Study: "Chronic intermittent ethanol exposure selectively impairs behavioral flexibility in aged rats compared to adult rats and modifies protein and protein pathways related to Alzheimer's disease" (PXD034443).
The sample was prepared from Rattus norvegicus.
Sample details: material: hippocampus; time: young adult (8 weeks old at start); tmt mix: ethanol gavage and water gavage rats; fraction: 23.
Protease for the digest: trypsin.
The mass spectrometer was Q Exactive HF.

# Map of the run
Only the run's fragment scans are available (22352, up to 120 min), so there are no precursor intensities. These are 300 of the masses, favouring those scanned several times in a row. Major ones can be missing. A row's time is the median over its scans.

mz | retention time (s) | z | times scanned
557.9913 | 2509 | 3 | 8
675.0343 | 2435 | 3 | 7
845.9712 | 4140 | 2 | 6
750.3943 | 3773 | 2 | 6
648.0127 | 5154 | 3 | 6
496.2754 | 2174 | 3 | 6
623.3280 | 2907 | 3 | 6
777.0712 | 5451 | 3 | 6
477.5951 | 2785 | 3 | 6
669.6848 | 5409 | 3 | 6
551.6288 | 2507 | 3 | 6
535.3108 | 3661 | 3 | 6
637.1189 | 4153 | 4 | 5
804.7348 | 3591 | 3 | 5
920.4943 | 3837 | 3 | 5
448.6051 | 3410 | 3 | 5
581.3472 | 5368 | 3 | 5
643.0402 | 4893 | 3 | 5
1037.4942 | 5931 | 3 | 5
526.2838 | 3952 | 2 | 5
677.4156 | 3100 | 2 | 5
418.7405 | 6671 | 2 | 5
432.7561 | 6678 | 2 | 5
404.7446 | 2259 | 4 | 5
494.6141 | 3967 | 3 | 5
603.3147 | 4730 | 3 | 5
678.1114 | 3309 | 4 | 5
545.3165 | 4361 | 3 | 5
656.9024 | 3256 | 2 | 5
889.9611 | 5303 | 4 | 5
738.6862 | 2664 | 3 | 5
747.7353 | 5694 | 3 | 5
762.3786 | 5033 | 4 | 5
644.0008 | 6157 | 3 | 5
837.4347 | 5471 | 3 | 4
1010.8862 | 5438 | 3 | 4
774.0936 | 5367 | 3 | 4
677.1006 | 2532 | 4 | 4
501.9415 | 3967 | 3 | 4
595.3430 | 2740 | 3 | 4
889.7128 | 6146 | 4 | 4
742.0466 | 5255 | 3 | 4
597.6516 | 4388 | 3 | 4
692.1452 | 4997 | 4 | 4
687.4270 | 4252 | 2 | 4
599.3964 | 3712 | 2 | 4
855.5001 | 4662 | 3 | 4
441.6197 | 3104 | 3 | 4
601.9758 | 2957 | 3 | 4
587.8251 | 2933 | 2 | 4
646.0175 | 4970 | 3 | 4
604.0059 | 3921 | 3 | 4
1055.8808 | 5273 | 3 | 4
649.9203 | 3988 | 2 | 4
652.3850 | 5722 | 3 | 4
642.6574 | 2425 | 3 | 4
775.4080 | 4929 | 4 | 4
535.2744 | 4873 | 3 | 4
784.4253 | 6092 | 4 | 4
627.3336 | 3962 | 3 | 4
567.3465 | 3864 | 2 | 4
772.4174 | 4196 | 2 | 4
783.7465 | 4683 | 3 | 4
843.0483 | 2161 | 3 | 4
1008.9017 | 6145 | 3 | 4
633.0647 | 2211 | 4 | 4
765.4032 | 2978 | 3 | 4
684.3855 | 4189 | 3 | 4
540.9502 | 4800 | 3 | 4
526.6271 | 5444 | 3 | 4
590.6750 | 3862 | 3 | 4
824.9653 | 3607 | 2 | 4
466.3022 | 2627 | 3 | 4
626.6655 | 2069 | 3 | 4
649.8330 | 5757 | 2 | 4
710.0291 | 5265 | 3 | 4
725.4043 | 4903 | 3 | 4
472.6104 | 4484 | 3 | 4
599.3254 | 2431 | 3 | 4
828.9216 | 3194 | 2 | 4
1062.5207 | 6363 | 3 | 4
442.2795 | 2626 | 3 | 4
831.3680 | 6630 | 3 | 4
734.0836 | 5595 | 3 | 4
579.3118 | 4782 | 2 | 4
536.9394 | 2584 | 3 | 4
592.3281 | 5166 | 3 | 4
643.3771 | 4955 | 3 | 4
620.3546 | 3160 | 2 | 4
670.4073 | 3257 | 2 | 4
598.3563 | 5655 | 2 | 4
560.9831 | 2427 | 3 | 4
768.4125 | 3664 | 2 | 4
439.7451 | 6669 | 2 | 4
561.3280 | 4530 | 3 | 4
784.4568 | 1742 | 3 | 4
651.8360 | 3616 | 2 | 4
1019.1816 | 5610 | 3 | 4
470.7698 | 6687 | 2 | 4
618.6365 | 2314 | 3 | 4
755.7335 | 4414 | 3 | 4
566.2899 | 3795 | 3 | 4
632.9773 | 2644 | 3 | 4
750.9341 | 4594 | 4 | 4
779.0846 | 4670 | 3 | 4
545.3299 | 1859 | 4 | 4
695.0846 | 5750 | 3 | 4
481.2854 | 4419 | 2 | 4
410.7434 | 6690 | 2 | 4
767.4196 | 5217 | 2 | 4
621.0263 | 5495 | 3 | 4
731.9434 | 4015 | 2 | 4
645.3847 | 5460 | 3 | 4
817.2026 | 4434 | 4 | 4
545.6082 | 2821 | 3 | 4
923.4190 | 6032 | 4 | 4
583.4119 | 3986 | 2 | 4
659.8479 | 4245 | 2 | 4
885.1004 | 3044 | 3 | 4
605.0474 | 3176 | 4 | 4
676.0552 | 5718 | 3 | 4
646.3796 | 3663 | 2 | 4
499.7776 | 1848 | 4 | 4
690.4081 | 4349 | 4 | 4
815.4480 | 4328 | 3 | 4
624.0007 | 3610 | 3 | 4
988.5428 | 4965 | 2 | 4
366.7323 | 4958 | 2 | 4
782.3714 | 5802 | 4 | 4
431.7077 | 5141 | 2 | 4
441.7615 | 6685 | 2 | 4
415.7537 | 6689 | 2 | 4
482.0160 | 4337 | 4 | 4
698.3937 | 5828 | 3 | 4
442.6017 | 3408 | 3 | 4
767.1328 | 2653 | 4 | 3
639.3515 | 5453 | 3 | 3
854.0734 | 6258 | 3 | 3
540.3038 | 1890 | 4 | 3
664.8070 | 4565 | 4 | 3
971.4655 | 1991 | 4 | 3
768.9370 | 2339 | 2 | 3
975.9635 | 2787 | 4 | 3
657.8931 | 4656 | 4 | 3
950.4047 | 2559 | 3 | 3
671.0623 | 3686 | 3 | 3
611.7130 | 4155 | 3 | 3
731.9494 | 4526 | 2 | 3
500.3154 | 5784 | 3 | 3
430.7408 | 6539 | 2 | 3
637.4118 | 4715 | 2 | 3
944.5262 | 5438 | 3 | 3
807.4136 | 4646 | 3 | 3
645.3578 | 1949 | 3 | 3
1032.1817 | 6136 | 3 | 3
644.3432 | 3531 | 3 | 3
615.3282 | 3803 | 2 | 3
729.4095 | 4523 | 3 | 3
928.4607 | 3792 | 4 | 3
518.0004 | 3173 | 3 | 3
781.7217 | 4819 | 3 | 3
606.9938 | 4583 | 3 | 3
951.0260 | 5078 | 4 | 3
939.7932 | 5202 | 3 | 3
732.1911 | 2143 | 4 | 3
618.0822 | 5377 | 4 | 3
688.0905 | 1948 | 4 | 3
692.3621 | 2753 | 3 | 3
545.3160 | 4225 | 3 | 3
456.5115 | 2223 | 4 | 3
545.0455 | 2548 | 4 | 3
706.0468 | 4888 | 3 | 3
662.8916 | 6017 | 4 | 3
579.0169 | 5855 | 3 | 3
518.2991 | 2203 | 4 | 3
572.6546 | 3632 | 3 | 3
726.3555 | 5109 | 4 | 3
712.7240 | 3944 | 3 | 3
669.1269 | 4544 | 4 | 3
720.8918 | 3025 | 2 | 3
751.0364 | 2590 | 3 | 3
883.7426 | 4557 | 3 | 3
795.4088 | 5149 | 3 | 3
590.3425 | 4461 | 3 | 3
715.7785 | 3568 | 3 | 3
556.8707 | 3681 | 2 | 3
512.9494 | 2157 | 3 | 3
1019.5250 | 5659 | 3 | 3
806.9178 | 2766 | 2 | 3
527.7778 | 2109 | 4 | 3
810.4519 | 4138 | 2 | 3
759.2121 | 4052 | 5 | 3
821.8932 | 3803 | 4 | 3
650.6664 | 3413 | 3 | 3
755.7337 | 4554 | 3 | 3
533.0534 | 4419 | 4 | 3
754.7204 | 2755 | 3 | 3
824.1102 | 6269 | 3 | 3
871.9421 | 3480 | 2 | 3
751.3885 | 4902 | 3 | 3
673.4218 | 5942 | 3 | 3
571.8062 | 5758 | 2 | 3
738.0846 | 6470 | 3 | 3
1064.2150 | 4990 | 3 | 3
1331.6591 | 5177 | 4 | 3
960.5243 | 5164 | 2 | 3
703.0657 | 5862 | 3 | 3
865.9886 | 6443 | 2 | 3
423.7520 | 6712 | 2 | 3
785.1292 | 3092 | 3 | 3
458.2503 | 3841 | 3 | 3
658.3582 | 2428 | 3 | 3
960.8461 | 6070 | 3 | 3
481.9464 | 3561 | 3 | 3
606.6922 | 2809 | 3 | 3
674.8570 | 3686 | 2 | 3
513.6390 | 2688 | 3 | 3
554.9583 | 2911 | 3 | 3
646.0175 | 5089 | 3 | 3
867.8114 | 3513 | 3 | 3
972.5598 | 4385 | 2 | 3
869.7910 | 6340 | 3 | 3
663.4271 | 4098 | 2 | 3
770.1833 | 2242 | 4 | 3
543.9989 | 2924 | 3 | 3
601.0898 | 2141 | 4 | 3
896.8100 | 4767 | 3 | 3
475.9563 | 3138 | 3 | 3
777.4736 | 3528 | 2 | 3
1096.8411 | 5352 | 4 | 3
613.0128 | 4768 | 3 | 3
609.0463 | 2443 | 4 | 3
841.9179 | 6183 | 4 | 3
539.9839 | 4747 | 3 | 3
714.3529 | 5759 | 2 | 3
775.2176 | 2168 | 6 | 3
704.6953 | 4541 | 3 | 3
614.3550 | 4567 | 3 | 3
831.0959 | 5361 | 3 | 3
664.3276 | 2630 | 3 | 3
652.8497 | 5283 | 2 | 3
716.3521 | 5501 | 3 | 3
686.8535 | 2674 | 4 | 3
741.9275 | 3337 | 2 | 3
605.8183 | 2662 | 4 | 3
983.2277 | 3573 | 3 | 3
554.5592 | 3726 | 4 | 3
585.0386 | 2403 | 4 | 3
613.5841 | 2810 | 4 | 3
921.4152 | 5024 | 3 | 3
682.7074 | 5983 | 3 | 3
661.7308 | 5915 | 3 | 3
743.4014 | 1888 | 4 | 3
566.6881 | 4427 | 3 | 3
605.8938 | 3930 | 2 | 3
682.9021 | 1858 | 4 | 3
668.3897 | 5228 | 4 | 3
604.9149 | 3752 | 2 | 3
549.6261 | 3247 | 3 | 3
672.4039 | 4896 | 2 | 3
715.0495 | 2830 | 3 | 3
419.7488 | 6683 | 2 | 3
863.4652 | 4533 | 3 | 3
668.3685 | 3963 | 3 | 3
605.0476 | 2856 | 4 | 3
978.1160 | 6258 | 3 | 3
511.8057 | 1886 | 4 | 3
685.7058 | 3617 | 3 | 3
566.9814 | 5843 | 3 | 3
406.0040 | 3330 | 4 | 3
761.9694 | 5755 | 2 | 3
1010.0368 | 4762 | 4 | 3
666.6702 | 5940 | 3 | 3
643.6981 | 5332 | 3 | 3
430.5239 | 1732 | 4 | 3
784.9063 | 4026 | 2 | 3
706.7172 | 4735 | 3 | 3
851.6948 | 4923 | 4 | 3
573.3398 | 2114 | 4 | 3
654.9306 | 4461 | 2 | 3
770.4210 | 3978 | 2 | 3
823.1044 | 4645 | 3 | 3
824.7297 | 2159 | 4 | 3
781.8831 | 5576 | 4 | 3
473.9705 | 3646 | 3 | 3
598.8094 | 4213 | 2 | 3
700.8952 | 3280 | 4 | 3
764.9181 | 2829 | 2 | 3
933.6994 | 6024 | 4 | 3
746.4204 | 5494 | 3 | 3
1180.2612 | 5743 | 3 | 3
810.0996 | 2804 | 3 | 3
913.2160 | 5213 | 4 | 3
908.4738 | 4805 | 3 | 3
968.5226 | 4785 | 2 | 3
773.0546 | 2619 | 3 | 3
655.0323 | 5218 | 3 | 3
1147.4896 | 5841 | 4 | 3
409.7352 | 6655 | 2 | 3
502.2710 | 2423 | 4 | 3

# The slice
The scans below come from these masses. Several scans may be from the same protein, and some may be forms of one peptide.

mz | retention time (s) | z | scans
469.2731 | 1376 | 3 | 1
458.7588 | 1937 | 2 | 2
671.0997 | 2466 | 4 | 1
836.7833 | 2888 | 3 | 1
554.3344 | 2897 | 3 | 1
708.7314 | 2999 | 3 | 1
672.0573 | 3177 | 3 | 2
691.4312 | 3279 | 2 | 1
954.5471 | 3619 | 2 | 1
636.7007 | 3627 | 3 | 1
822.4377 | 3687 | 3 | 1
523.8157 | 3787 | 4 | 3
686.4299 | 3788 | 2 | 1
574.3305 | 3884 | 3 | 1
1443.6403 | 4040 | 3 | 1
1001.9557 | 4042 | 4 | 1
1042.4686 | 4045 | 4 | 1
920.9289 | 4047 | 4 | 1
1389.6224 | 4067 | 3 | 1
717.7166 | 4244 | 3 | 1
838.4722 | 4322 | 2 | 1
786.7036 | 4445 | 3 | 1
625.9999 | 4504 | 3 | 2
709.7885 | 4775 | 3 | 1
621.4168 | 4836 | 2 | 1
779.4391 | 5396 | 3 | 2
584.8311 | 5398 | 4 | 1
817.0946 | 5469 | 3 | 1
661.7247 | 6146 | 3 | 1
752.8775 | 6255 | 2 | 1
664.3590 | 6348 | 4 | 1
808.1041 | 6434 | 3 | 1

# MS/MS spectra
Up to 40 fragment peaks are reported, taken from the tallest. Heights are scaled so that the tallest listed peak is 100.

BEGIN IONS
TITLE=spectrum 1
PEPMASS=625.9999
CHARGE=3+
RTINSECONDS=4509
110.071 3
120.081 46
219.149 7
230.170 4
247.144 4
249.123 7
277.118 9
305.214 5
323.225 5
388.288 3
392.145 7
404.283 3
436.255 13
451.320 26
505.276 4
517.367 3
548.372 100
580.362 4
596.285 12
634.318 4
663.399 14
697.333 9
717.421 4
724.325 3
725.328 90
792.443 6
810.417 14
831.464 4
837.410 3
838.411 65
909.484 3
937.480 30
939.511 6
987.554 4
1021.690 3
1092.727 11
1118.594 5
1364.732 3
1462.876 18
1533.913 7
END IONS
Peptide matches:
1) (tmtpro)-MC(cam)EIVFEDPK(tmtpro), 0.99
From: Bifunctional glutamate/proline--tRNA ligase (Eprs1, A0A8I6GJ92)
Fragment matches:
y1	451.320
y2	548.372
y3	663.399
y4	792.443
y5	939.511
b1	436.255
b2	596.285
b3	725.328
b4	838.411
b5	937.480
a3	697.333
a4	810.417
a5	909.484
internal VF-CO	219.149
internal VF	247.144
internal FE-CO	249.123
internal FE	277.118
internal FED	392.145
immonium F	120.081
whole tag	305.214

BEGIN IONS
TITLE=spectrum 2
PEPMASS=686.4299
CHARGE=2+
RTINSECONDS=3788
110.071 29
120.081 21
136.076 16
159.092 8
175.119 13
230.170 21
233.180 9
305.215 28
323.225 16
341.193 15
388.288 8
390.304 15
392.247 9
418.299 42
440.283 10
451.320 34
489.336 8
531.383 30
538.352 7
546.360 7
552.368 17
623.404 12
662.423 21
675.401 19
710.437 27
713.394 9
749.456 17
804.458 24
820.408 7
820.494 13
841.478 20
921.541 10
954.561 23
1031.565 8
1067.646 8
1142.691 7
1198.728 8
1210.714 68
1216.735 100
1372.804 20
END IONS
Peptide matches:
1) (tmtpro)-LLMSATK(tmtpro), 0.99
From: Exosome complex component RRP46 (Exosc5, A0A8I6GHQ8)
Fragment matches:
y1	451.320
y2	552.368
y3	623.404
y4	710.437
y5	841.478
y6	954.561
b1	418.299
b2	531.383
b3	662.423
b4	749.456
b5	820.494
b6	921.541
a1	390.304
whole tag	305.215

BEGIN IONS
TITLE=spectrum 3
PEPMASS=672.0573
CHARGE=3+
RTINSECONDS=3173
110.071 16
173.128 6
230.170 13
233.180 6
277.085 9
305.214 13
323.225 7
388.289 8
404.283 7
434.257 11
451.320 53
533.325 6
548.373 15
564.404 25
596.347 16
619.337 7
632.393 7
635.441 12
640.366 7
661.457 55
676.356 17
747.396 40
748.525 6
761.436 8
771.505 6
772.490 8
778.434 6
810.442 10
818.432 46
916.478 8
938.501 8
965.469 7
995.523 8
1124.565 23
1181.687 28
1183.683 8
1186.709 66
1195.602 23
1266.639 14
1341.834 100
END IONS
Peptide matches:
1) (tmtpro)-GPHVDQGEAALALK(tmtpro), 0.99
From: Epidermal growth factor receptor kinase substrate 8 (Eps8, F1M3L7)
Fragment matches:
y1	451.320
y2	564.404
y3	635.441
y4	748.525
y12++	778.434
b3	596.347
b5	810.442
b6	938.501
b7	995.523
b8	1124.565
b9	1195.602
b10	1266.639
y9-H2O	1186.709
immonium H	110.071
whole tag	305.214

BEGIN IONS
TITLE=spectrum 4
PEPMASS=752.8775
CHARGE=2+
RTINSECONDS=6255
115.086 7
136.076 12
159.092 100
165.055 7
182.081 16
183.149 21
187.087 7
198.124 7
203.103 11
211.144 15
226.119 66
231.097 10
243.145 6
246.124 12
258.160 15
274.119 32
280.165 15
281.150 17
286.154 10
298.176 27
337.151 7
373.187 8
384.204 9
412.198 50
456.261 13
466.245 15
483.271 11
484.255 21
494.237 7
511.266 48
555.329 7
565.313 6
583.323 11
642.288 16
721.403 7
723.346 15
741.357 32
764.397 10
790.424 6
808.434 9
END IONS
Peptide matches:
1) TEPQWVPISWVY, 0.85
From: Protein associated with LIN7 2, MAGUK p55 family member (Pals2, B5DFE0)
Fragment matches:
y1	182.081
y2	281.150
y6	764.397
b2	231.097
b5	642.288
b6	741.357
b6-H2O	723.346
a2	203.103
internal PIS-H2O	280.165
internal PIS	298.176
internal SWV	373.187
internal PQW	412.198
internal PISW	484.255
internal PQWV	511.266
internal PISWV	583.323
internal PQWVPI	721.403
immonium Y	136.076
immonium W	159.092

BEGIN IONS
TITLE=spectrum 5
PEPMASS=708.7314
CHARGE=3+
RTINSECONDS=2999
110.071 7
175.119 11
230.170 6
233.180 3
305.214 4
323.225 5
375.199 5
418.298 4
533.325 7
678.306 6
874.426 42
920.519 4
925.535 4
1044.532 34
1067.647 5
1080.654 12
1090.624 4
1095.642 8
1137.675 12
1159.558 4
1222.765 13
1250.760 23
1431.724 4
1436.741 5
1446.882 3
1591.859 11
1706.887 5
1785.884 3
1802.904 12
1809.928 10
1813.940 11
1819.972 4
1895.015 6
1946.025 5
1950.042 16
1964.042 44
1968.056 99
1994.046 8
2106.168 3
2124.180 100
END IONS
Peptide matches:
1) (tmtpro)-LDK(tmtpro)DGIPVSSEAER, 0.99
From: Endoplasmic reticulum-Golgi intermediate compartment protein (Ergic3, D3ZU83)
Fragment matches:
y1	175.119
y3	375.199
y6	678.306
y8	874.426
y10	1044.532
y11	1159.558
y12	1591.859
y13	1706.887
b1	418.298
b2	533.325
b4	1080.654
b5	1137.675
b6	1250.760
b8	1446.882
a6	1222.765
prec	2124.180
whole tag	305.214

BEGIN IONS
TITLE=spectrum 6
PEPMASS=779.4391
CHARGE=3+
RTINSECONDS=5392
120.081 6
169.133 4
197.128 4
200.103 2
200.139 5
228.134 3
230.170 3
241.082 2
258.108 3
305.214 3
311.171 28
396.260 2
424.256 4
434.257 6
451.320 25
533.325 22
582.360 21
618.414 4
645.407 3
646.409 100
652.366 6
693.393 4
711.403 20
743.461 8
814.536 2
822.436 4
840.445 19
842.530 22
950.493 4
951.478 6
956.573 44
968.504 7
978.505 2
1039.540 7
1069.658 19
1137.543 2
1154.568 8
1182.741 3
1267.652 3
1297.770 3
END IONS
Peptide matches:
1) (tmtpro)-EVIPVNILDAQEEMK(tmtpro), 0.99
From: Bifunctional glutamate/proline--tRNA ligase (Eprs1, A0A8I6GJ92)
Fragment matches:
y1	451.320
y2	582.360
y3	711.403
y4	840.445
y5	968.504
y6	1039.540
y7	1154.568
y8	1267.652
b1	434.257
b2	533.325
b3	646.409
b4	743.461
b5	842.530
b6	956.573
b7	1069.658
b8	1182.741
b9	1297.770
y3-H2O	693.393
y4-H2O	822.436
y5-H2O	950.493
y5-NH3	951.478
y7-NH3	1137.543
a3	618.414
a5	814.536
internal PV-CO	169.133
internal PV	197.128
internal AQ	200.103
internal NI-CO	200.139
internal NI	228.134
internal QE	258.108
internal PVN	311.171
internal IPVN	424.256
internal PVNILD	652.366
whole tag	305.214

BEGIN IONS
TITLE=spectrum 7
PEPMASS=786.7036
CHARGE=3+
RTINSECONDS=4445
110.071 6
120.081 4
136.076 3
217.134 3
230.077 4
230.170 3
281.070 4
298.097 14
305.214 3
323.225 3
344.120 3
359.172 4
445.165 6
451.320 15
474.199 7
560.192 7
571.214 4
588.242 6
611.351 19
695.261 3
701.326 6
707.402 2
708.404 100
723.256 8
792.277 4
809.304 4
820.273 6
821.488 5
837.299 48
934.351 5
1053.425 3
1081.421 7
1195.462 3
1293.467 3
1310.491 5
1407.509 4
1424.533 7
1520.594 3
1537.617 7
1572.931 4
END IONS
Peptide matches:
1) C(cam)HFDYNPFNDNLIPC(cam)K(tmtpro), 0.99
From: Protein associated with LIN7 2, MAGUK p55 family member (Pals2, B5DFE0)
Fragment matches:
y1	451.320
y2	611.351
y3	708.404
y4	821.488
b2	298.097
b3	445.165
b4	560.192
b5	723.256
b6	837.299
b7	934.351
b8	1081.421
b9	1195.462
b10	1310.491
b11	1424.533
b12	1537.617
b6-NH3	820.273
b10-NH3	1293.467
b11-NH3	1407.509
b12-NH3	1520.594
a5	695.261
a6	809.304
a8	1053.425
internal ND	230.077
internal NDN	344.120
internal NPF	359.172
internal PFND	474.199
internal PFNDN	588.242
internal PFNDNL	701.326
immonium H	110.071
immonium F	120.081
immonium Y	136.076
whole tag	305.214

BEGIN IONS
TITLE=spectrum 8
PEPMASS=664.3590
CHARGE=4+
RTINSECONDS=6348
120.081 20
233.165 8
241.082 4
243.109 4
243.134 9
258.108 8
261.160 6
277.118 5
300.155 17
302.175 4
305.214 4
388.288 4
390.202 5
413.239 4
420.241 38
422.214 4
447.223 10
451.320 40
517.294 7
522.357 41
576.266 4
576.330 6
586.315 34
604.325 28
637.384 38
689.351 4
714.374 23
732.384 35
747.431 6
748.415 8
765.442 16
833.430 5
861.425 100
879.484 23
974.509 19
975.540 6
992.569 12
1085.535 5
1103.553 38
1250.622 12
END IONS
Peptide matches:
1) (tmtpro)-DPSQELEFIADILNQDAK(tmtpro), 0.99
From: Protein farnesyltransferase/geranylgeranyltransferase type-1 subunit alpha (Fnta, Q5RKJ4)
Fragment matches:
y1	451.320
y2	522.357
y3	637.384
y4	765.442
y5	879.484
y6	992.569
b1	420.241
b2	517.294
b3	604.325
b4	732.384
b5	861.425
b6	974.509
b7	1103.553
b8	1250.622
y4-H2O	747.431
y4-NH3	748.415
y6-NH3	975.540
b3-H2O	586.315
b4-H2O	714.374
b7-H2O	1085.535
a3	576.330
a5	833.430
internal FI-CO	233.165
internal NQ	243.109
internal EL	243.134
internal QE	258.108
internal FI	261.160
internal EF	277.118
internal IAD	300.155
internal LEF	390.202
internal IADI	413.239
internal FIAD	447.223
immonium F	120.081
whole tag	305.214

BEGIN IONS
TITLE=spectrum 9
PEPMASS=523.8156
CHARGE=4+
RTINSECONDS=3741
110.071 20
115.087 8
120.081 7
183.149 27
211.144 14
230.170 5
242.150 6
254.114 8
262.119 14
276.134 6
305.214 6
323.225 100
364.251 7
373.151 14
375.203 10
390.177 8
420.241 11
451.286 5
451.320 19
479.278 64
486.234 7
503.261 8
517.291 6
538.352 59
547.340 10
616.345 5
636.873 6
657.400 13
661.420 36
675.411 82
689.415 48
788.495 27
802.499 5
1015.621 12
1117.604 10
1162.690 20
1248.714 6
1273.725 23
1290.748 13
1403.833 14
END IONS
Peptide matches:
1) (tmtpro)-SSPLIQFNLLHSK(tmtpro), 0.99
From: AP-2 complex subunit alpha-2 (Ap2a2, P18484)
Fragment matches:
y1	451.320
y2	538.352
y3	675.411
y4	788.495
y6	1015.621
y7	1162.690
y8	1290.748
y9	1403.833
b2	479.278
b4	689.415
b5	802.499
y3-H2O	657.400
y8-NH3	1273.725
y8-H2O++	636.873
a1	364.251
a4	661.420
internal PL-CO	183.149
internal PL	211.144
internal IQ	242.150
internal FN	262.119
internal QF	276.134
internal FNL	375.203
internal QFN	390.177
internal IQFN	503.261
immonium H	110.071
immonium F	120.081
whole tag	305.214

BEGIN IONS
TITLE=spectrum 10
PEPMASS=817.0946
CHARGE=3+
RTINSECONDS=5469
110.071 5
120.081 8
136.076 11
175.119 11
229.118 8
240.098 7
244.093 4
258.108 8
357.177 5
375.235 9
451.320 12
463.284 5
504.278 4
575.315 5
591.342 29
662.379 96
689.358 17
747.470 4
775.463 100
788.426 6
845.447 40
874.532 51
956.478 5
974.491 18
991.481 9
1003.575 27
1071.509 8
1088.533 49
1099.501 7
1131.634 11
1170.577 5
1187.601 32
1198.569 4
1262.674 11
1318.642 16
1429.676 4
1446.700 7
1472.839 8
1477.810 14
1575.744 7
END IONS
Peptide matches:
1) (tmtpro)-SAQALVEQMVNEGVNAESIR, 0.99
From: Dystrophin (Dmd, P11530)
Fragment matches:
y1	175.119
y3	375.235
y4	504.278
y5	575.315
y6	689.358
y7	788.426
y8	845.447
y9	974.491
y10	1088.533
y11	1187.601
y12	1318.642
y13	1446.700
y14	1575.744
b2	463.284
b3	591.342
b4	662.379
b5	775.463
b6	874.532
b7	1003.575
b8	1131.634
b9	1262.674
y9-H2O	956.478
y10-NH3	1071.509
y11-NH3	1170.577
y13-NH3	1429.676
a5	747.470
internal VE	229.118
internal EQ-H2O	240.098
internal NE	244.093
internal EQ	258.108
internal VEQ	357.177

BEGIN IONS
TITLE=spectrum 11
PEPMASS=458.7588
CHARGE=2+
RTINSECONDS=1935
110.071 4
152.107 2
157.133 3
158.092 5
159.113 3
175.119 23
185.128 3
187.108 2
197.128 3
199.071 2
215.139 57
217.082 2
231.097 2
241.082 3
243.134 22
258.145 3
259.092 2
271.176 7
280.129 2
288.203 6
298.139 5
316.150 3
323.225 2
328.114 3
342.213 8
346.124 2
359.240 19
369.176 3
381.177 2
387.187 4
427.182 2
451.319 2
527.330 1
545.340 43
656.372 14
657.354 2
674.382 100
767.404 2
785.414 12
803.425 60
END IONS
Peptide matches: no confident match

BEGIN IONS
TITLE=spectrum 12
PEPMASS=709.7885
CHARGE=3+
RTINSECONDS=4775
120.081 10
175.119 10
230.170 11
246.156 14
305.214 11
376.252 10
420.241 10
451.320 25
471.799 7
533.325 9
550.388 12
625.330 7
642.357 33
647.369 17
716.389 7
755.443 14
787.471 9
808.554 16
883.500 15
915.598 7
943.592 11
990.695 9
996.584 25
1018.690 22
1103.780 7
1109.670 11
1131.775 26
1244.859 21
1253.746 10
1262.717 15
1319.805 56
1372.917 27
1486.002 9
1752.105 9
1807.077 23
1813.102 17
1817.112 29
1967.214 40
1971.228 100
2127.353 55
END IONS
Peptide matches:
1) (tmtpro)-AK(tmtpro)PLILQLPIGEAR, 0.99
From: Ribosome-releasing factor 2, mitochondrial (Gfm2, Q5BJP6)
Fragment matches:
y1	175.119
y2	246.156
y6	642.357
y7	755.443
y8	883.500
y9	996.584
y10	1109.670
y12	1319.805
y13	1752.105
b1	376.252
b2	808.554
b4	1018.690
b5	1131.775
b6	1244.859
b7	1372.917
b8	1486.002
y6-NH3	625.330
a4	990.695
a5	1103.780
prec	2127.353
whole tag	305.214

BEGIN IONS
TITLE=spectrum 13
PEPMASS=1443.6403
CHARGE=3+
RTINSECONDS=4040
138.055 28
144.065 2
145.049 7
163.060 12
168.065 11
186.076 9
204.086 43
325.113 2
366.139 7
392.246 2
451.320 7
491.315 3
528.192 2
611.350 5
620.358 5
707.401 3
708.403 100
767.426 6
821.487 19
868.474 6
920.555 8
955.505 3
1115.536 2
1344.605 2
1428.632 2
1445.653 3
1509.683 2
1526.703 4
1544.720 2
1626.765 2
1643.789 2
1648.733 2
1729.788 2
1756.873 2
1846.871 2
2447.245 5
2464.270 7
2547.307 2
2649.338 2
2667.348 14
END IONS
Peptide matches:
1) (tmtpro)-SVEFTSC(cam)N(HexNAc2Hex9)DTVVIPC(cam)K(tmtpro), 0.90
From: Leukocyte surface antigen CD47 (Cd47, P97829)
Fragment matches:
y1	451.320
y2	611.350
y3	708.403
y4	821.487
y5	920.555
b1	392.246
b2	491.315
b3	620.358
b4	767.426
b5	868.474
b6	955.505
b7	1115.536
b9	1344.605
b10	1445.653
b11	1544.720
b12	1643.789
b13	1756.873
b10-NH3	1428.632
b11-H2O	1526.703
b12-NH3	1626.765
HexNAc fragment	138.055
HexNAc fragment	144.065
HexNAc-2H2O	168.065
HexNAc-H2O	186.076
HexNAc	204.086
HexHexNAc	366.139
Hex2HexNAc	528.192
Y0	2464.270
Y1	2667.348

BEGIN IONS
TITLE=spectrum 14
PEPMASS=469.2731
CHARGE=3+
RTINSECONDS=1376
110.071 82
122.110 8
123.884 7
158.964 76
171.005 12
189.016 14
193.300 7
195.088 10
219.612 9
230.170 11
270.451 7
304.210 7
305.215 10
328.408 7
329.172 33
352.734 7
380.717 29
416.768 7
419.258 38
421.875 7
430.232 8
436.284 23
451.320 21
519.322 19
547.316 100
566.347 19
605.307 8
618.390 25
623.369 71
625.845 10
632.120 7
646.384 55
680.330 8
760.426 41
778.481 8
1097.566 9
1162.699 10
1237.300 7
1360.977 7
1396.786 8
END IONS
Peptide matches:
1) (tmtpro)-NQVHGDK(tmtpro), 0.99
From: Guanine nucleotide-binding protein subunit alpha-13 (Gna13, Q6Q7Y5)
Fragment matches:
y1	451.320
y2	566.347
y3	623.369
y4	760.426
y4++	380.717
b1	419.258
b2	547.316
b3	646.384
a2	519.322
a3	618.390
internal HG	195.088
immonium H	110.071
whole tag	305.215

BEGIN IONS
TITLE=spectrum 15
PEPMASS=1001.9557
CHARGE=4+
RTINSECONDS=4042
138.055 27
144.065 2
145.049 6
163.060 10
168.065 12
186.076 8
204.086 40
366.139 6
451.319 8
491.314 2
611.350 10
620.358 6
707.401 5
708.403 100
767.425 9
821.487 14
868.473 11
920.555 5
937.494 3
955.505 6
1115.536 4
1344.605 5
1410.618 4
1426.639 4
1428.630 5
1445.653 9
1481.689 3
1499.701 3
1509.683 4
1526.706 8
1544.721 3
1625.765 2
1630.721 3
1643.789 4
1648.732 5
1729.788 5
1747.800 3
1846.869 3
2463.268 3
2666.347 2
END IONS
Peptide matches: not identified

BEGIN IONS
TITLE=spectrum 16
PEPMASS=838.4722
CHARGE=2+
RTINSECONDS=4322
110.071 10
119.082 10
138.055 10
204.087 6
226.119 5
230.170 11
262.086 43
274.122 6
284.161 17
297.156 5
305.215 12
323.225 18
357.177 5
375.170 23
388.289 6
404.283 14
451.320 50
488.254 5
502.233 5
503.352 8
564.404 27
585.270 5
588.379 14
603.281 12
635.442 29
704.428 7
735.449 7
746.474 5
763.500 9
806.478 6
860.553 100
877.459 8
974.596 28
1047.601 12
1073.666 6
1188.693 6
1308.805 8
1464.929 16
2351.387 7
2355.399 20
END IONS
Peptide matches:
1) TC(cam)ILDVNPQALK(tmtpro), 0.99
From: Protein associated with LIN7 2, MAGUK p55 family member (Pals2, B5DFE0)
Fragment matches:
y1	451.320
y2	564.404
y3	635.442
y4	763.500
y5	860.553
y6	974.596
y7	1073.666
y8	1188.693
b2	262.086
b3	375.170
b4	488.254
b5	603.281
y4-NH3	746.474
b5-H2O	585.270
internal PQ	226.119
internal C(cam)I	274.122
internal PQA	297.156
internal C(cam)ILD	502.233
whole tag	305.215

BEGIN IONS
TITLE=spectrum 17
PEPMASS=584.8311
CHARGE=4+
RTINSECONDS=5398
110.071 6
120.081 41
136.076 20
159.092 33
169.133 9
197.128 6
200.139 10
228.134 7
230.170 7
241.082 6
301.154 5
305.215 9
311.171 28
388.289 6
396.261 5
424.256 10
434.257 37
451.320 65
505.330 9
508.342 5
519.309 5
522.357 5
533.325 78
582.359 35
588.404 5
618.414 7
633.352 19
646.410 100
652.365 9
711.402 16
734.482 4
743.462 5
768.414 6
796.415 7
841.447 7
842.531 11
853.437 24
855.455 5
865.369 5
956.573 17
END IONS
The same neutral mass as scan 6, in a different charge state and at about the same time. Shared peaks include scan 6's b2, b3, b4, b5, b6, y1, y2 and y3.
Peptide matches:
1) (tmtpro)-EVIPVNILDAQEEMK(tmtpro), 0.99
From: Bifunctional glutamate/proline--tRNA ligase (Eprs1, A0A8I6GJ92)
Fragment matches:
y1	451.320
y2	582.359
y3	711.402
b1	434.257
b2	533.325
b3	646.410
b4	743.462
b5	842.531
b6	956.573
a2	505.330
a3	618.414
internal PV-CO	169.133
internal PV	197.128
internal NI-CO	200.139
internal NI	228.134
internal PVN	311.171
internal IPVN	424.256
internal PVNILD	652.365
whole tag	305.215

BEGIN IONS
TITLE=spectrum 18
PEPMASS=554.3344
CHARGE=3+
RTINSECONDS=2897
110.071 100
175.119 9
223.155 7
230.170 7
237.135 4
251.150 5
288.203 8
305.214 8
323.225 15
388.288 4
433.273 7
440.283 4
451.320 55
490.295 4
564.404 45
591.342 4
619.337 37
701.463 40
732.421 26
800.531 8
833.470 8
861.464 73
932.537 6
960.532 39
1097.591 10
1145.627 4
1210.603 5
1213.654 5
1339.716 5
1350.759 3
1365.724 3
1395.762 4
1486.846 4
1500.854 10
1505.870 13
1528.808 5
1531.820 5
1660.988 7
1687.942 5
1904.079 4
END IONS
Peptide matches:
1) (tmtpro)-QGELEVHIK(tmtpro), 0.99
From: Dystrophin (Dmd, P11530)
Fragment matches:
y1	451.320
y2	564.404
y3	701.463
y4	800.531
b1	433.273
b2	490.295
b3	619.337
b4	732.421
b5	861.464
b6	960.532
b7	1097.591
a3	591.342
a5	833.470
a6	932.537
prec	1660.988
internal HI-CO	223.155
internal VH	237.135
internal HI	251.150
immonium H	110.071
whole tag	305.214

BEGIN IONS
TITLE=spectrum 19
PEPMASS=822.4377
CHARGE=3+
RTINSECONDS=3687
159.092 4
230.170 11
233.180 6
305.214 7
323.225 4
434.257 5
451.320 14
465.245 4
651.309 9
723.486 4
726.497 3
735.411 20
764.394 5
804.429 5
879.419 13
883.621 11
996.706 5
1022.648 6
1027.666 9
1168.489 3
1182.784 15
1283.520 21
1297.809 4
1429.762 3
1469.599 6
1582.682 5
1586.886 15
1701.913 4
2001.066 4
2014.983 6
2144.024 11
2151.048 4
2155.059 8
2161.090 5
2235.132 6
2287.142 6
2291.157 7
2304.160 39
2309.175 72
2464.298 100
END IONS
Peptide matches:
1) (tmtpro)-C(cam)GEIDC(cam)EDWIK(tmtpro)K(tmtpro), 0.99
From: Bifunctional glutamate/proline--tRNA ligase (Eprs1, A0A8I6GJ92)
Fragment matches:
y1	451.320
y2	883.621
y3	996.706
y4	1182.784
y5	1297.809
y7	1586.886
y8	1701.913
y11	2001.066
b1	465.245
b3	651.309
b4	764.394
b5	879.419
b7	1168.489
b8	1283.520
b9	1469.599
b10	1582.682
b11	2014.983
immonium W	159.092
whole tag	305.214

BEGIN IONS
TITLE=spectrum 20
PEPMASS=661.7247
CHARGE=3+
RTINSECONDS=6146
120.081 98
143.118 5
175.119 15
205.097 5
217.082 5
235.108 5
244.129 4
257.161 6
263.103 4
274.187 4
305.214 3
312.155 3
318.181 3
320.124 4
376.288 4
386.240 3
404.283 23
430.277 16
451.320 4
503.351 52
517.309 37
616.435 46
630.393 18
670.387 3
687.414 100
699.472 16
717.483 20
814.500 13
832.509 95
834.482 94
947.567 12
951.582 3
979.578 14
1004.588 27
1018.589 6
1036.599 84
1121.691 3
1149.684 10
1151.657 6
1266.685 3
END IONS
Peptide matches:
1) (tmtpro)-VVITDFGLFGISGVVR, 0.99
From: Kinase suppressor of ras 1 (Ksr1, A0A8I6AAT0)
Fragment matches:
y1	175.119
y2	274.187
y4	430.277
y5	517.309
y6	630.393
y7	687.414
y8	834.482
y9	947.567
y10	1004.588
y11	1151.657
y12	1266.685
b1	404.283
b2	503.351
b3	616.435
b4	717.483
b5	832.509
b6	979.578
b7	1036.599
b8	1149.684
y2-NH3	257.161
y7-NH3	670.387
b4-H2O	699.472
b5-H2O	814.500
b7-H2O	1018.589
a1	376.288
a6	951.582
a8	1121.691
internal FG	205.097
internal TD	217.082
internal DF-CO	235.108
internal SGV	244.129
internal DF	263.103
internal FGL	318.181
internal DFG	320.124
immonium F	120.081
whole tag	305.214

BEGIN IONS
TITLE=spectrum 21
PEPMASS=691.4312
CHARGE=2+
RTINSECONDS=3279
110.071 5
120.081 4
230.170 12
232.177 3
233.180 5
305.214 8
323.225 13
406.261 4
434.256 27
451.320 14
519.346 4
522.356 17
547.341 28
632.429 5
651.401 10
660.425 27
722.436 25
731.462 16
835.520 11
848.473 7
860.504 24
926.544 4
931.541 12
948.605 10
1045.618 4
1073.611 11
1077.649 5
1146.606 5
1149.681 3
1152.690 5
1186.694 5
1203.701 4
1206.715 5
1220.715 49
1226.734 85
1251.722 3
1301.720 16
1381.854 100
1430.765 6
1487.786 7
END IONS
Peptide matches:
1) (tmtpro)-ELIAEAK(tmtpro), 0.45
2) (tmtpro)-ELLAEAK(tmtpro), 0.45
The I/L forms fit the peaks equally well.
From: Dystrophin (Dmd, P11530) (or a close relative)
Fragment matches for the first candidate:
y1	451.320
y2	522.356
y3	651.401
y4	722.436
y5	835.520
y6	948.605
b1	434.256
b2	547.341
b3	660.425
b4	731.462
b5	860.504
b6	931.541
a1	406.261
a2	519.346
a3	632.429
prec	1381.854
whole tag	305.214

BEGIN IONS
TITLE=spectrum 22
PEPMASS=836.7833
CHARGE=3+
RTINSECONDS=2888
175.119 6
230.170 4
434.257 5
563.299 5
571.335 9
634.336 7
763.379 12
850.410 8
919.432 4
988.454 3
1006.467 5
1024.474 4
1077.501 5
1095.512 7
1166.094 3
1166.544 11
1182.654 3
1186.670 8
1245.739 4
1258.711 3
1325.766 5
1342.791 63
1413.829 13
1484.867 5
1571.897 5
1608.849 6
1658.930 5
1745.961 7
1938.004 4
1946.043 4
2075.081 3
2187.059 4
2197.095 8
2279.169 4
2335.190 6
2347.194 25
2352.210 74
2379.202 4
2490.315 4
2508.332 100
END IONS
Peptide matches:
1) (tmtpro)-EEAESSSAAPGANK(tmtpro)PWLR, 0.99
From: Capping protein, Arp2/3 and myosin-I linker protein 3 (Carmil3, Q5XHY1)
Fragment matches:
y1	175.119
y4	571.335
y8	1245.739
y9	1342.791
y10	1413.829
y11	1484.867
y12	1571.897
y13	1658.930
y14	1745.961
y16	1946.043
y17	2075.081
b1	434.257
b2	563.299
b3	634.336
b4	763.379
b5	850.410
b7	1024.474
b8	1095.512
b9	1166.544
b14	1938.004
y9-NH3	1325.766
b6-H2O	919.432
b7-H2O	1006.467
b8-H2O	1077.501
prec	2508.332

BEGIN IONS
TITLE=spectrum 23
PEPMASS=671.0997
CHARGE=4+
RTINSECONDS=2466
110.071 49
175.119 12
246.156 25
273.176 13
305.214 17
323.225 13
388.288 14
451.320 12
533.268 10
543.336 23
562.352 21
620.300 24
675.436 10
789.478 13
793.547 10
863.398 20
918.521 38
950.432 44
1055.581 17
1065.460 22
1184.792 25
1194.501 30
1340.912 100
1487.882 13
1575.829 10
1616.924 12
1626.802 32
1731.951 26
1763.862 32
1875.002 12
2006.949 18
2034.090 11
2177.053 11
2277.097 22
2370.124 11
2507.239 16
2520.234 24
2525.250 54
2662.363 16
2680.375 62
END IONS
Peptide matches:
1) (tmtpro)-VTGLGGEHK(tmtpro)EDSGWSSAEAR, 0.99
From: Kinase suppressor of ras 1 (Ksr1, A0A8I6AAT0)
Fragment matches:
y1	175.119
y2	246.156
y5	533.268
y6	620.300
y8	863.398
y9	950.432
y10	1065.460
y11	1194.501
y12	1626.802
y13	1763.862
y16	2006.949
y18	2177.053
b3	562.352
b4	675.436
b6	789.478
b7	918.521
b8	1055.581
b9	1487.882
b10	1616.924
b11	1731.951
immonium H	110.071
whole tag	305.214

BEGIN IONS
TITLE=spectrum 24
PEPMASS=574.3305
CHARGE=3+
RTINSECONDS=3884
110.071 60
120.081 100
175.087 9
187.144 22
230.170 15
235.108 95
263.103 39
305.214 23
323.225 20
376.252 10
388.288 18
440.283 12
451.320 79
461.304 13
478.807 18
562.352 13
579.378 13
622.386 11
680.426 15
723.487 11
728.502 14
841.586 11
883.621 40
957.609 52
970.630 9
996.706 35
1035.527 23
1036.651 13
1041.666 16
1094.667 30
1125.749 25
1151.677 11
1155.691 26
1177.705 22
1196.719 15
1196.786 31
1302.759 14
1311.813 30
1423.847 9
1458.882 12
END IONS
Peptide matches:
1) DFFDAEIK(tmtpro)K(tmtpro), 0.99
From: Bifunctional glutamate/proline--tRNA ligase (Eprs1, A0A8I6GJ92)
Fragment matches:
y1	451.320
y2	883.621
y3	996.706
y4	1125.749
y5	1196.786
y6	1311.813
y7	1458.882
b2	263.103
a2	235.108
immonium F	120.081
whole tag	305.214

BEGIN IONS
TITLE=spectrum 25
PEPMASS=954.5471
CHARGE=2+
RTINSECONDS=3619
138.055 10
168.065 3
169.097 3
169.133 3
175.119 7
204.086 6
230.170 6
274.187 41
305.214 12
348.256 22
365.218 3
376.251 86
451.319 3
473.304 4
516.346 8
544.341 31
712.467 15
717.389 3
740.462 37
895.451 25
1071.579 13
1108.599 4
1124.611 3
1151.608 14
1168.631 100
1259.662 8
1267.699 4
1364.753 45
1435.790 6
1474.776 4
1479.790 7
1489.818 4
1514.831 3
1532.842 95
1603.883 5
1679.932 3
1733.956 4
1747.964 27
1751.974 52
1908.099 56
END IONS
Peptide matches:
1) (tmtpro)-APAPVPPGTVTQVDVR, 0.99
From: Epidermal growth factor receptor kinase substrate 8 (Eps8, F1M3L7)
Fragment matches:
y1	175.119
y2	274.187
y6	717.389
y10	1071.579
y11	1168.631
y12	1267.699
y13	1364.753
y14	1435.790
y15	1532.842
b1	376.251
b2	473.304
b3	544.341
b5	740.462
y11-NH3	1151.608
y15-H2O	1514.831
a1	348.256
a3	516.346
a5	712.467
internal PA	169.097
internal PAPV	365.218
whole tag	305.214

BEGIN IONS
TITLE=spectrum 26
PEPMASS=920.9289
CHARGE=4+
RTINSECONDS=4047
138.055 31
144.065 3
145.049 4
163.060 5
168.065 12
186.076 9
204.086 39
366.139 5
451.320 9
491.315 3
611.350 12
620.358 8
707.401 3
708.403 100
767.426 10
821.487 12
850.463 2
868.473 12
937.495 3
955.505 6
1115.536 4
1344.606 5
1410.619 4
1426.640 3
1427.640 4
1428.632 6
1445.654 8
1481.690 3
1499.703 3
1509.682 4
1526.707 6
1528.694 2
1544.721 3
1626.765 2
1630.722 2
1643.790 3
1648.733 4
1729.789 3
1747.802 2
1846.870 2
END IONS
Peptide matches: none found

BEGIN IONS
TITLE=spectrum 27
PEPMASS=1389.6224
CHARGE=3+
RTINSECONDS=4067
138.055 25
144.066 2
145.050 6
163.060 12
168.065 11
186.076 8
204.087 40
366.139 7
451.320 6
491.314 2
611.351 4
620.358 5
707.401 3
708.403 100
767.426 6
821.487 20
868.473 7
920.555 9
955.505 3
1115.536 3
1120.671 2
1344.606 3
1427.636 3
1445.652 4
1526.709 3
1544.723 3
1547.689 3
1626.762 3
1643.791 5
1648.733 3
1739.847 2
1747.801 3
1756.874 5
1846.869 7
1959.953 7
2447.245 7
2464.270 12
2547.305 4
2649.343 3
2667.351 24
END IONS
Peptide matches:
1) (tmtpro)-SVEFTSC(cam)N(HexNAc2Hex8)DTVVIPC(cam)K(tmtpro), 0.90
From: Leukocyte surface antigen CD47 (Cd47, P97829)
Fragment matches:
y1	451.320
y2	611.351
y3	708.403
y4	821.487
y5	920.555
y7	1120.671
b2	491.314
b3	620.358
b4	767.426
b5	868.473
b6	955.505
b7	1115.536
b9	1344.606
b10	1445.652
b11	1544.723
b12	1643.791
b13	1756.874
b10-H2O	1427.636
b11-H2O	1526.709
b12-NH3	1626.762
b13-NH3	1739.847
HexNAc fragment	138.055
HexNAc fragment	144.066
HexNAc-2H2O	168.065
HexNAc-H2O	186.076
HexNAc	204.087
HexHexNAc	366.139
Y0	2464.270
Y1	2667.351

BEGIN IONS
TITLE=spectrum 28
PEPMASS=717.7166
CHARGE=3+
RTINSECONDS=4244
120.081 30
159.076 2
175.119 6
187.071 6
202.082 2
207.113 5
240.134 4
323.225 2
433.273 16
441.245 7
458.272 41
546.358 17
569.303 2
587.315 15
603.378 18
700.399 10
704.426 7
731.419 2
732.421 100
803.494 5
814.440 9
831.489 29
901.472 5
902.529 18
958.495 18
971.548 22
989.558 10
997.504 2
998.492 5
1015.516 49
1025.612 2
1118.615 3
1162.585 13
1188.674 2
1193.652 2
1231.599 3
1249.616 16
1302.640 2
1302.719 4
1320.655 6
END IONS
Peptide matches:
1) (tmtpro)-QLGEVASFGGSNIEPSVR, 0.99
From: Dystrophin (Dmd, P11530)
Fragment matches:
y1	175.119
y4	458.272
y5	587.315
y6	700.399
y7	814.440
y8	901.472
y9	958.495
y10	1015.516
y11	1162.585
y12	1249.616
y13	1320.655
b1	433.273
b2	546.358
b3	603.378
b4	732.421
b5	831.489
b6	902.529
b7	989.558
b9	1193.652
y4-NH3	441.245
y5-H2O	569.303
y10-H2O	997.504
y10-NH3	998.492
y12-H2O	1231.599
y13-H2O	1302.640
b7-H2O	971.548
b8-H2O	1118.615
a4	704.426
a5	803.494
internal AS	159.076
internal GE	187.071
internal SN	202.082
immonium F	120.081

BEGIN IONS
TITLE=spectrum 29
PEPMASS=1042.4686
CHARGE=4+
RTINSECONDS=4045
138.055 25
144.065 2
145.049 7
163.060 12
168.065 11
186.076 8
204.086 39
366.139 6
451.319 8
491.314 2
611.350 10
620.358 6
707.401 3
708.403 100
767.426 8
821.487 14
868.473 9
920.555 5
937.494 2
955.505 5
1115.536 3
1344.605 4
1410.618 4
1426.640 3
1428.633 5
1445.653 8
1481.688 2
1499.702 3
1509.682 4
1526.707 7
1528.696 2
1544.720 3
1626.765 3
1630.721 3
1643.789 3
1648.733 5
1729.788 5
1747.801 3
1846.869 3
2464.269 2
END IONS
Peptide matches: no reliable match

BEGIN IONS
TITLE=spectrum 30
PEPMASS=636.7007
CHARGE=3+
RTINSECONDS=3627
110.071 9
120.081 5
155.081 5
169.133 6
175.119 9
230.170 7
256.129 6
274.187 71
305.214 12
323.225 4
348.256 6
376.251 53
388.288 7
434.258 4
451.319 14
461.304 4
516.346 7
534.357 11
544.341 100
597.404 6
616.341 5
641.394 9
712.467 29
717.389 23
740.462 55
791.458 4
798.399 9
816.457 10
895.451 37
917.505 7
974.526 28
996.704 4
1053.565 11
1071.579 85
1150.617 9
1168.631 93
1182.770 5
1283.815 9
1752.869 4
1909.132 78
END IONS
The same neutral mass as scan 25, in a different charge state and at about the same time. Shared peaks include that scan's b1, b3, b5, y1, y2, y6, y10 and y11.
Peptide matches:
1) (tmtpro)-APAPVPPGTVTQVDVR, 0.99
From: Epidermal growth factor receptor kinase substrate 8 (Eps8, F1M3L7)
Fragment matches:
y1	175.119
y2	274.187
y5	616.341
y6	717.389
y7	816.457
y8	917.505
y9	974.526
y10	1071.579
y11	1168.631
b1	376.251
b3	544.341
b4	641.394
b5	740.462
y10-H2O	1053.565
y11-H2O	1150.617
a1	348.256
a3	516.346
a5	712.467
internal PG	155.081
internal PGT	256.129
whole tag	305.214

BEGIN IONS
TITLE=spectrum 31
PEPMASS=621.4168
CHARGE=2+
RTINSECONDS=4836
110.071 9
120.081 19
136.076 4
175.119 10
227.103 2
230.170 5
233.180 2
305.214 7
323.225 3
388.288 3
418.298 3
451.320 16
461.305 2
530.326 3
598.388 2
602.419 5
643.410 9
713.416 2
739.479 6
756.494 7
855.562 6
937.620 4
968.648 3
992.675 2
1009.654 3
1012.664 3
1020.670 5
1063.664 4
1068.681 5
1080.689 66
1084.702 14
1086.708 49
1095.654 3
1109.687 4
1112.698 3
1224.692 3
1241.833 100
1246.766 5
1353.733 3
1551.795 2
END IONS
Peptide matches:
1) (tmtpro)-PQLLVLVR, 0.85
From: Solute carrier family 12 member 5 (Slc12a5, Q63633)
Fragment matches:
y1	175.119
b2	530.326
b3	643.410
b4	756.494
b5	855.562
b6	968.648
prec	1241.833
whole tag	305.214

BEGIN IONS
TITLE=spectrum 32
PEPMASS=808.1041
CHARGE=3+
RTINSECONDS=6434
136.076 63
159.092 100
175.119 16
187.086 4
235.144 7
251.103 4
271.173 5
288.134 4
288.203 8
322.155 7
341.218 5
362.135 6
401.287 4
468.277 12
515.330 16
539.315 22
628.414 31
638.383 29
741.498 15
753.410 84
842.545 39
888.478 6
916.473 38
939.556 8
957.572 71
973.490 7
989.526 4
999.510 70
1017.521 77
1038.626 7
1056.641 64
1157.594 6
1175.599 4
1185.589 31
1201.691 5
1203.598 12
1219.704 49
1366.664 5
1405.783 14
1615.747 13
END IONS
Peptide matches:
1) (tmtpro)-YAVDYTWYVDTILNLIR, 0.99
From: AP-2 complex subunit alpha-2 (Ap2a2, P18484)
Fragment matches:
y1	175.119
y2	288.203
y3	401.287
y4	515.330
y5	628.414
y6	741.498
y7	842.545
y8	957.572
y9	1056.641
y10	1219.704
y11	1405.783
b1	468.277
b2	539.315
b3	638.383
b4	753.410
b5	916.473
b6	1017.521
b7	1203.598
b8	1366.664
y2-NH3	271.173
y8-H2O	939.556
y9-H2O	1038.626
y10-H2O	1201.691
b6-H2O	999.510
b7-H2O	1185.589
a5	888.478
a6	989.526
a7	1175.599
internal TW	288.134
internal ILN	341.218
immonium Y	136.076
immonium W	159.092

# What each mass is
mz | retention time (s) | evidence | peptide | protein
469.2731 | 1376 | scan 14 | (tmtpro)-NQVHGDK(tmtpro) | Gna13
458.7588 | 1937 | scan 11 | unassigned | -
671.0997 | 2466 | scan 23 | (tmtpro)-VTGLGGEHK(tmtpro)EDSGWSSAEAR | Ksr1
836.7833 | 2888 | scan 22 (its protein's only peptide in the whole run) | (tmtpro)-EEAESSSAAPGANK(tmtpro)PWLR | Carmil3 (rests on one peptide)
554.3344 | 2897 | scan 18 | (tmtpro)-QGELEVHIK(tmtpro) | Dmd
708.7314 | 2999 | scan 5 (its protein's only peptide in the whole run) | (tmtpro)-LDK(tmtpro)DGIPVSSEAER | Ergic3 (rests on one peptide)
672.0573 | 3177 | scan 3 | (tmtpro)-GPHVDQGEAALALK(tmtpro) | Eps8
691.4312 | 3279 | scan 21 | (tmtpro)-ELIAEAK(tmtpro) (I or L uncertain) | Dmd (or a close relative)
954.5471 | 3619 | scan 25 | (tmtpro)-APAPVPPGTVTQVDVR | Eps8
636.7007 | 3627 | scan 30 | (tmtpro)-APAPVPPGTVTQVDVR | Eps8
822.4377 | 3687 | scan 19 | (tmtpro)-C(cam)GEIDC(cam)EDWIK(tmtpro)K(tmtpro) | Eprs1
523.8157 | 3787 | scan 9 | (tmtpro)-SSPLIQFNLLHSK(tmtpro) | Ap2a2
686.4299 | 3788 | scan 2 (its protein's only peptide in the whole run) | (tmtpro)-LLMSATK(tmtpro) | Exosc5 (rests on one peptide)
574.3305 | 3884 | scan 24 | DFFDAEIK(tmtpro)K(tmtpro) | Eprs1
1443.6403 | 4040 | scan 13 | (tmtpro)-SVEFTSC(cam)N(HexNAc2Hex9)DTVVIPC(cam)K(tmtpro) | Cd47
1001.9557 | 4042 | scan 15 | unassigned | -
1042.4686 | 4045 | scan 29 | unassigned | -
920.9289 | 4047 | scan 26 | unassigned | -
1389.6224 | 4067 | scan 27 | (tmtpro)-SVEFTSC(cam)N(HexNAc2Hex8)DTVVIPC(cam)K(tmtpro) | Cd47
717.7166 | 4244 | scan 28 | (tmtpro)-QLGEVASFGGSNIEPSVR | Dmd
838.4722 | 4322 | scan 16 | TC(cam)ILDVNPQALK(tmtpro) | Pals2
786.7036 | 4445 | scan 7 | C(cam)HFDYNPFNDNLIPC(cam)K(tmtpro) | Pals2
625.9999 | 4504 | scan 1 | (tmtpro)-MC(cam)EIVFEDPK(tmtpro) | Eprs1
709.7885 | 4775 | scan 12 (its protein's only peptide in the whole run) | (tmtpro)-AK(tmtpro)PLILQLPIGEAR | Gfm2 (rests on one peptide)
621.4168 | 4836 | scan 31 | (tmtpro)-PQLLVLVR | Slc12a5
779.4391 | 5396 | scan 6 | (tmtpro)-EVIPVNILDAQEEMK(tmtpro) | Eprs1
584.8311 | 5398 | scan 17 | (tmtpro)-EVIPVNILDAQEEMK(tmtpro) | Eprs1
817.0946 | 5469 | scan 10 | (tmtpro)-SAQALVEQMVNEGVNAESIR | Dmd
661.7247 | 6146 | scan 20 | (tmtpro)-VVITDFGLFGISGVVR | Ksr1
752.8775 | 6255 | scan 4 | TEPQWVPISWVY | Pals2
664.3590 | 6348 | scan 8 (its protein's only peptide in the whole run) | (tmtpro)-DPSQELEFIADILNQDAK(tmtpro) | Fnta (rests on one peptide)
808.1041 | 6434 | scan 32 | (tmtpro)-YAVDYTWYVDTILNLIR | Ap2a2

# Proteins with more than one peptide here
- Scans 1, 6, 17, 19 and 24: 4 peptides of Bifunctional glutamate/proline--tRNA ligase (Eprs1, A0A8I6GJ92). These scans cover residues 521-535, 1069-1077, 1258-1267 and 1455-1466 of its 1519 residues.
- Scans 3, 25 and 30: 2 peptides of Epidermal growth factor receptor kinase substrate 8 (Eps8, F1M3L7). These scans cover residues 215-230 and 501-514 of its 822 residues.
- Scans 4, 7 and 16: 3 peptides of Protein associated with LIN7 2, MAGUK p55 family member (Pals2, B5DFE0). These scans cover residues 248-263, 457-468 and 555-566 of its 566 residues.
- Scans 9 and 32: 2 peptides of AP-2 complex subunit alpha-2 (Ap2a2, P18484). These scans cover residues 434-450 and 516-528 of its 938 residues.
- Scans 10, 18, 21 and 28: 4 peptides of Dystrophin (Dmd, P11530). These scans cover residues 784-803, 2312-2320, 3239-3256 and 3549-3555 of its 3677 residues. 1 of the peptides could also come from a close relative.
- Scans 20 and 23: 2 peptides of Kinase suppressor of ras 1 (Ksr1, A0A8I6AAT0). These scans cover residues 170-189 and 711-726 of its 915 residues.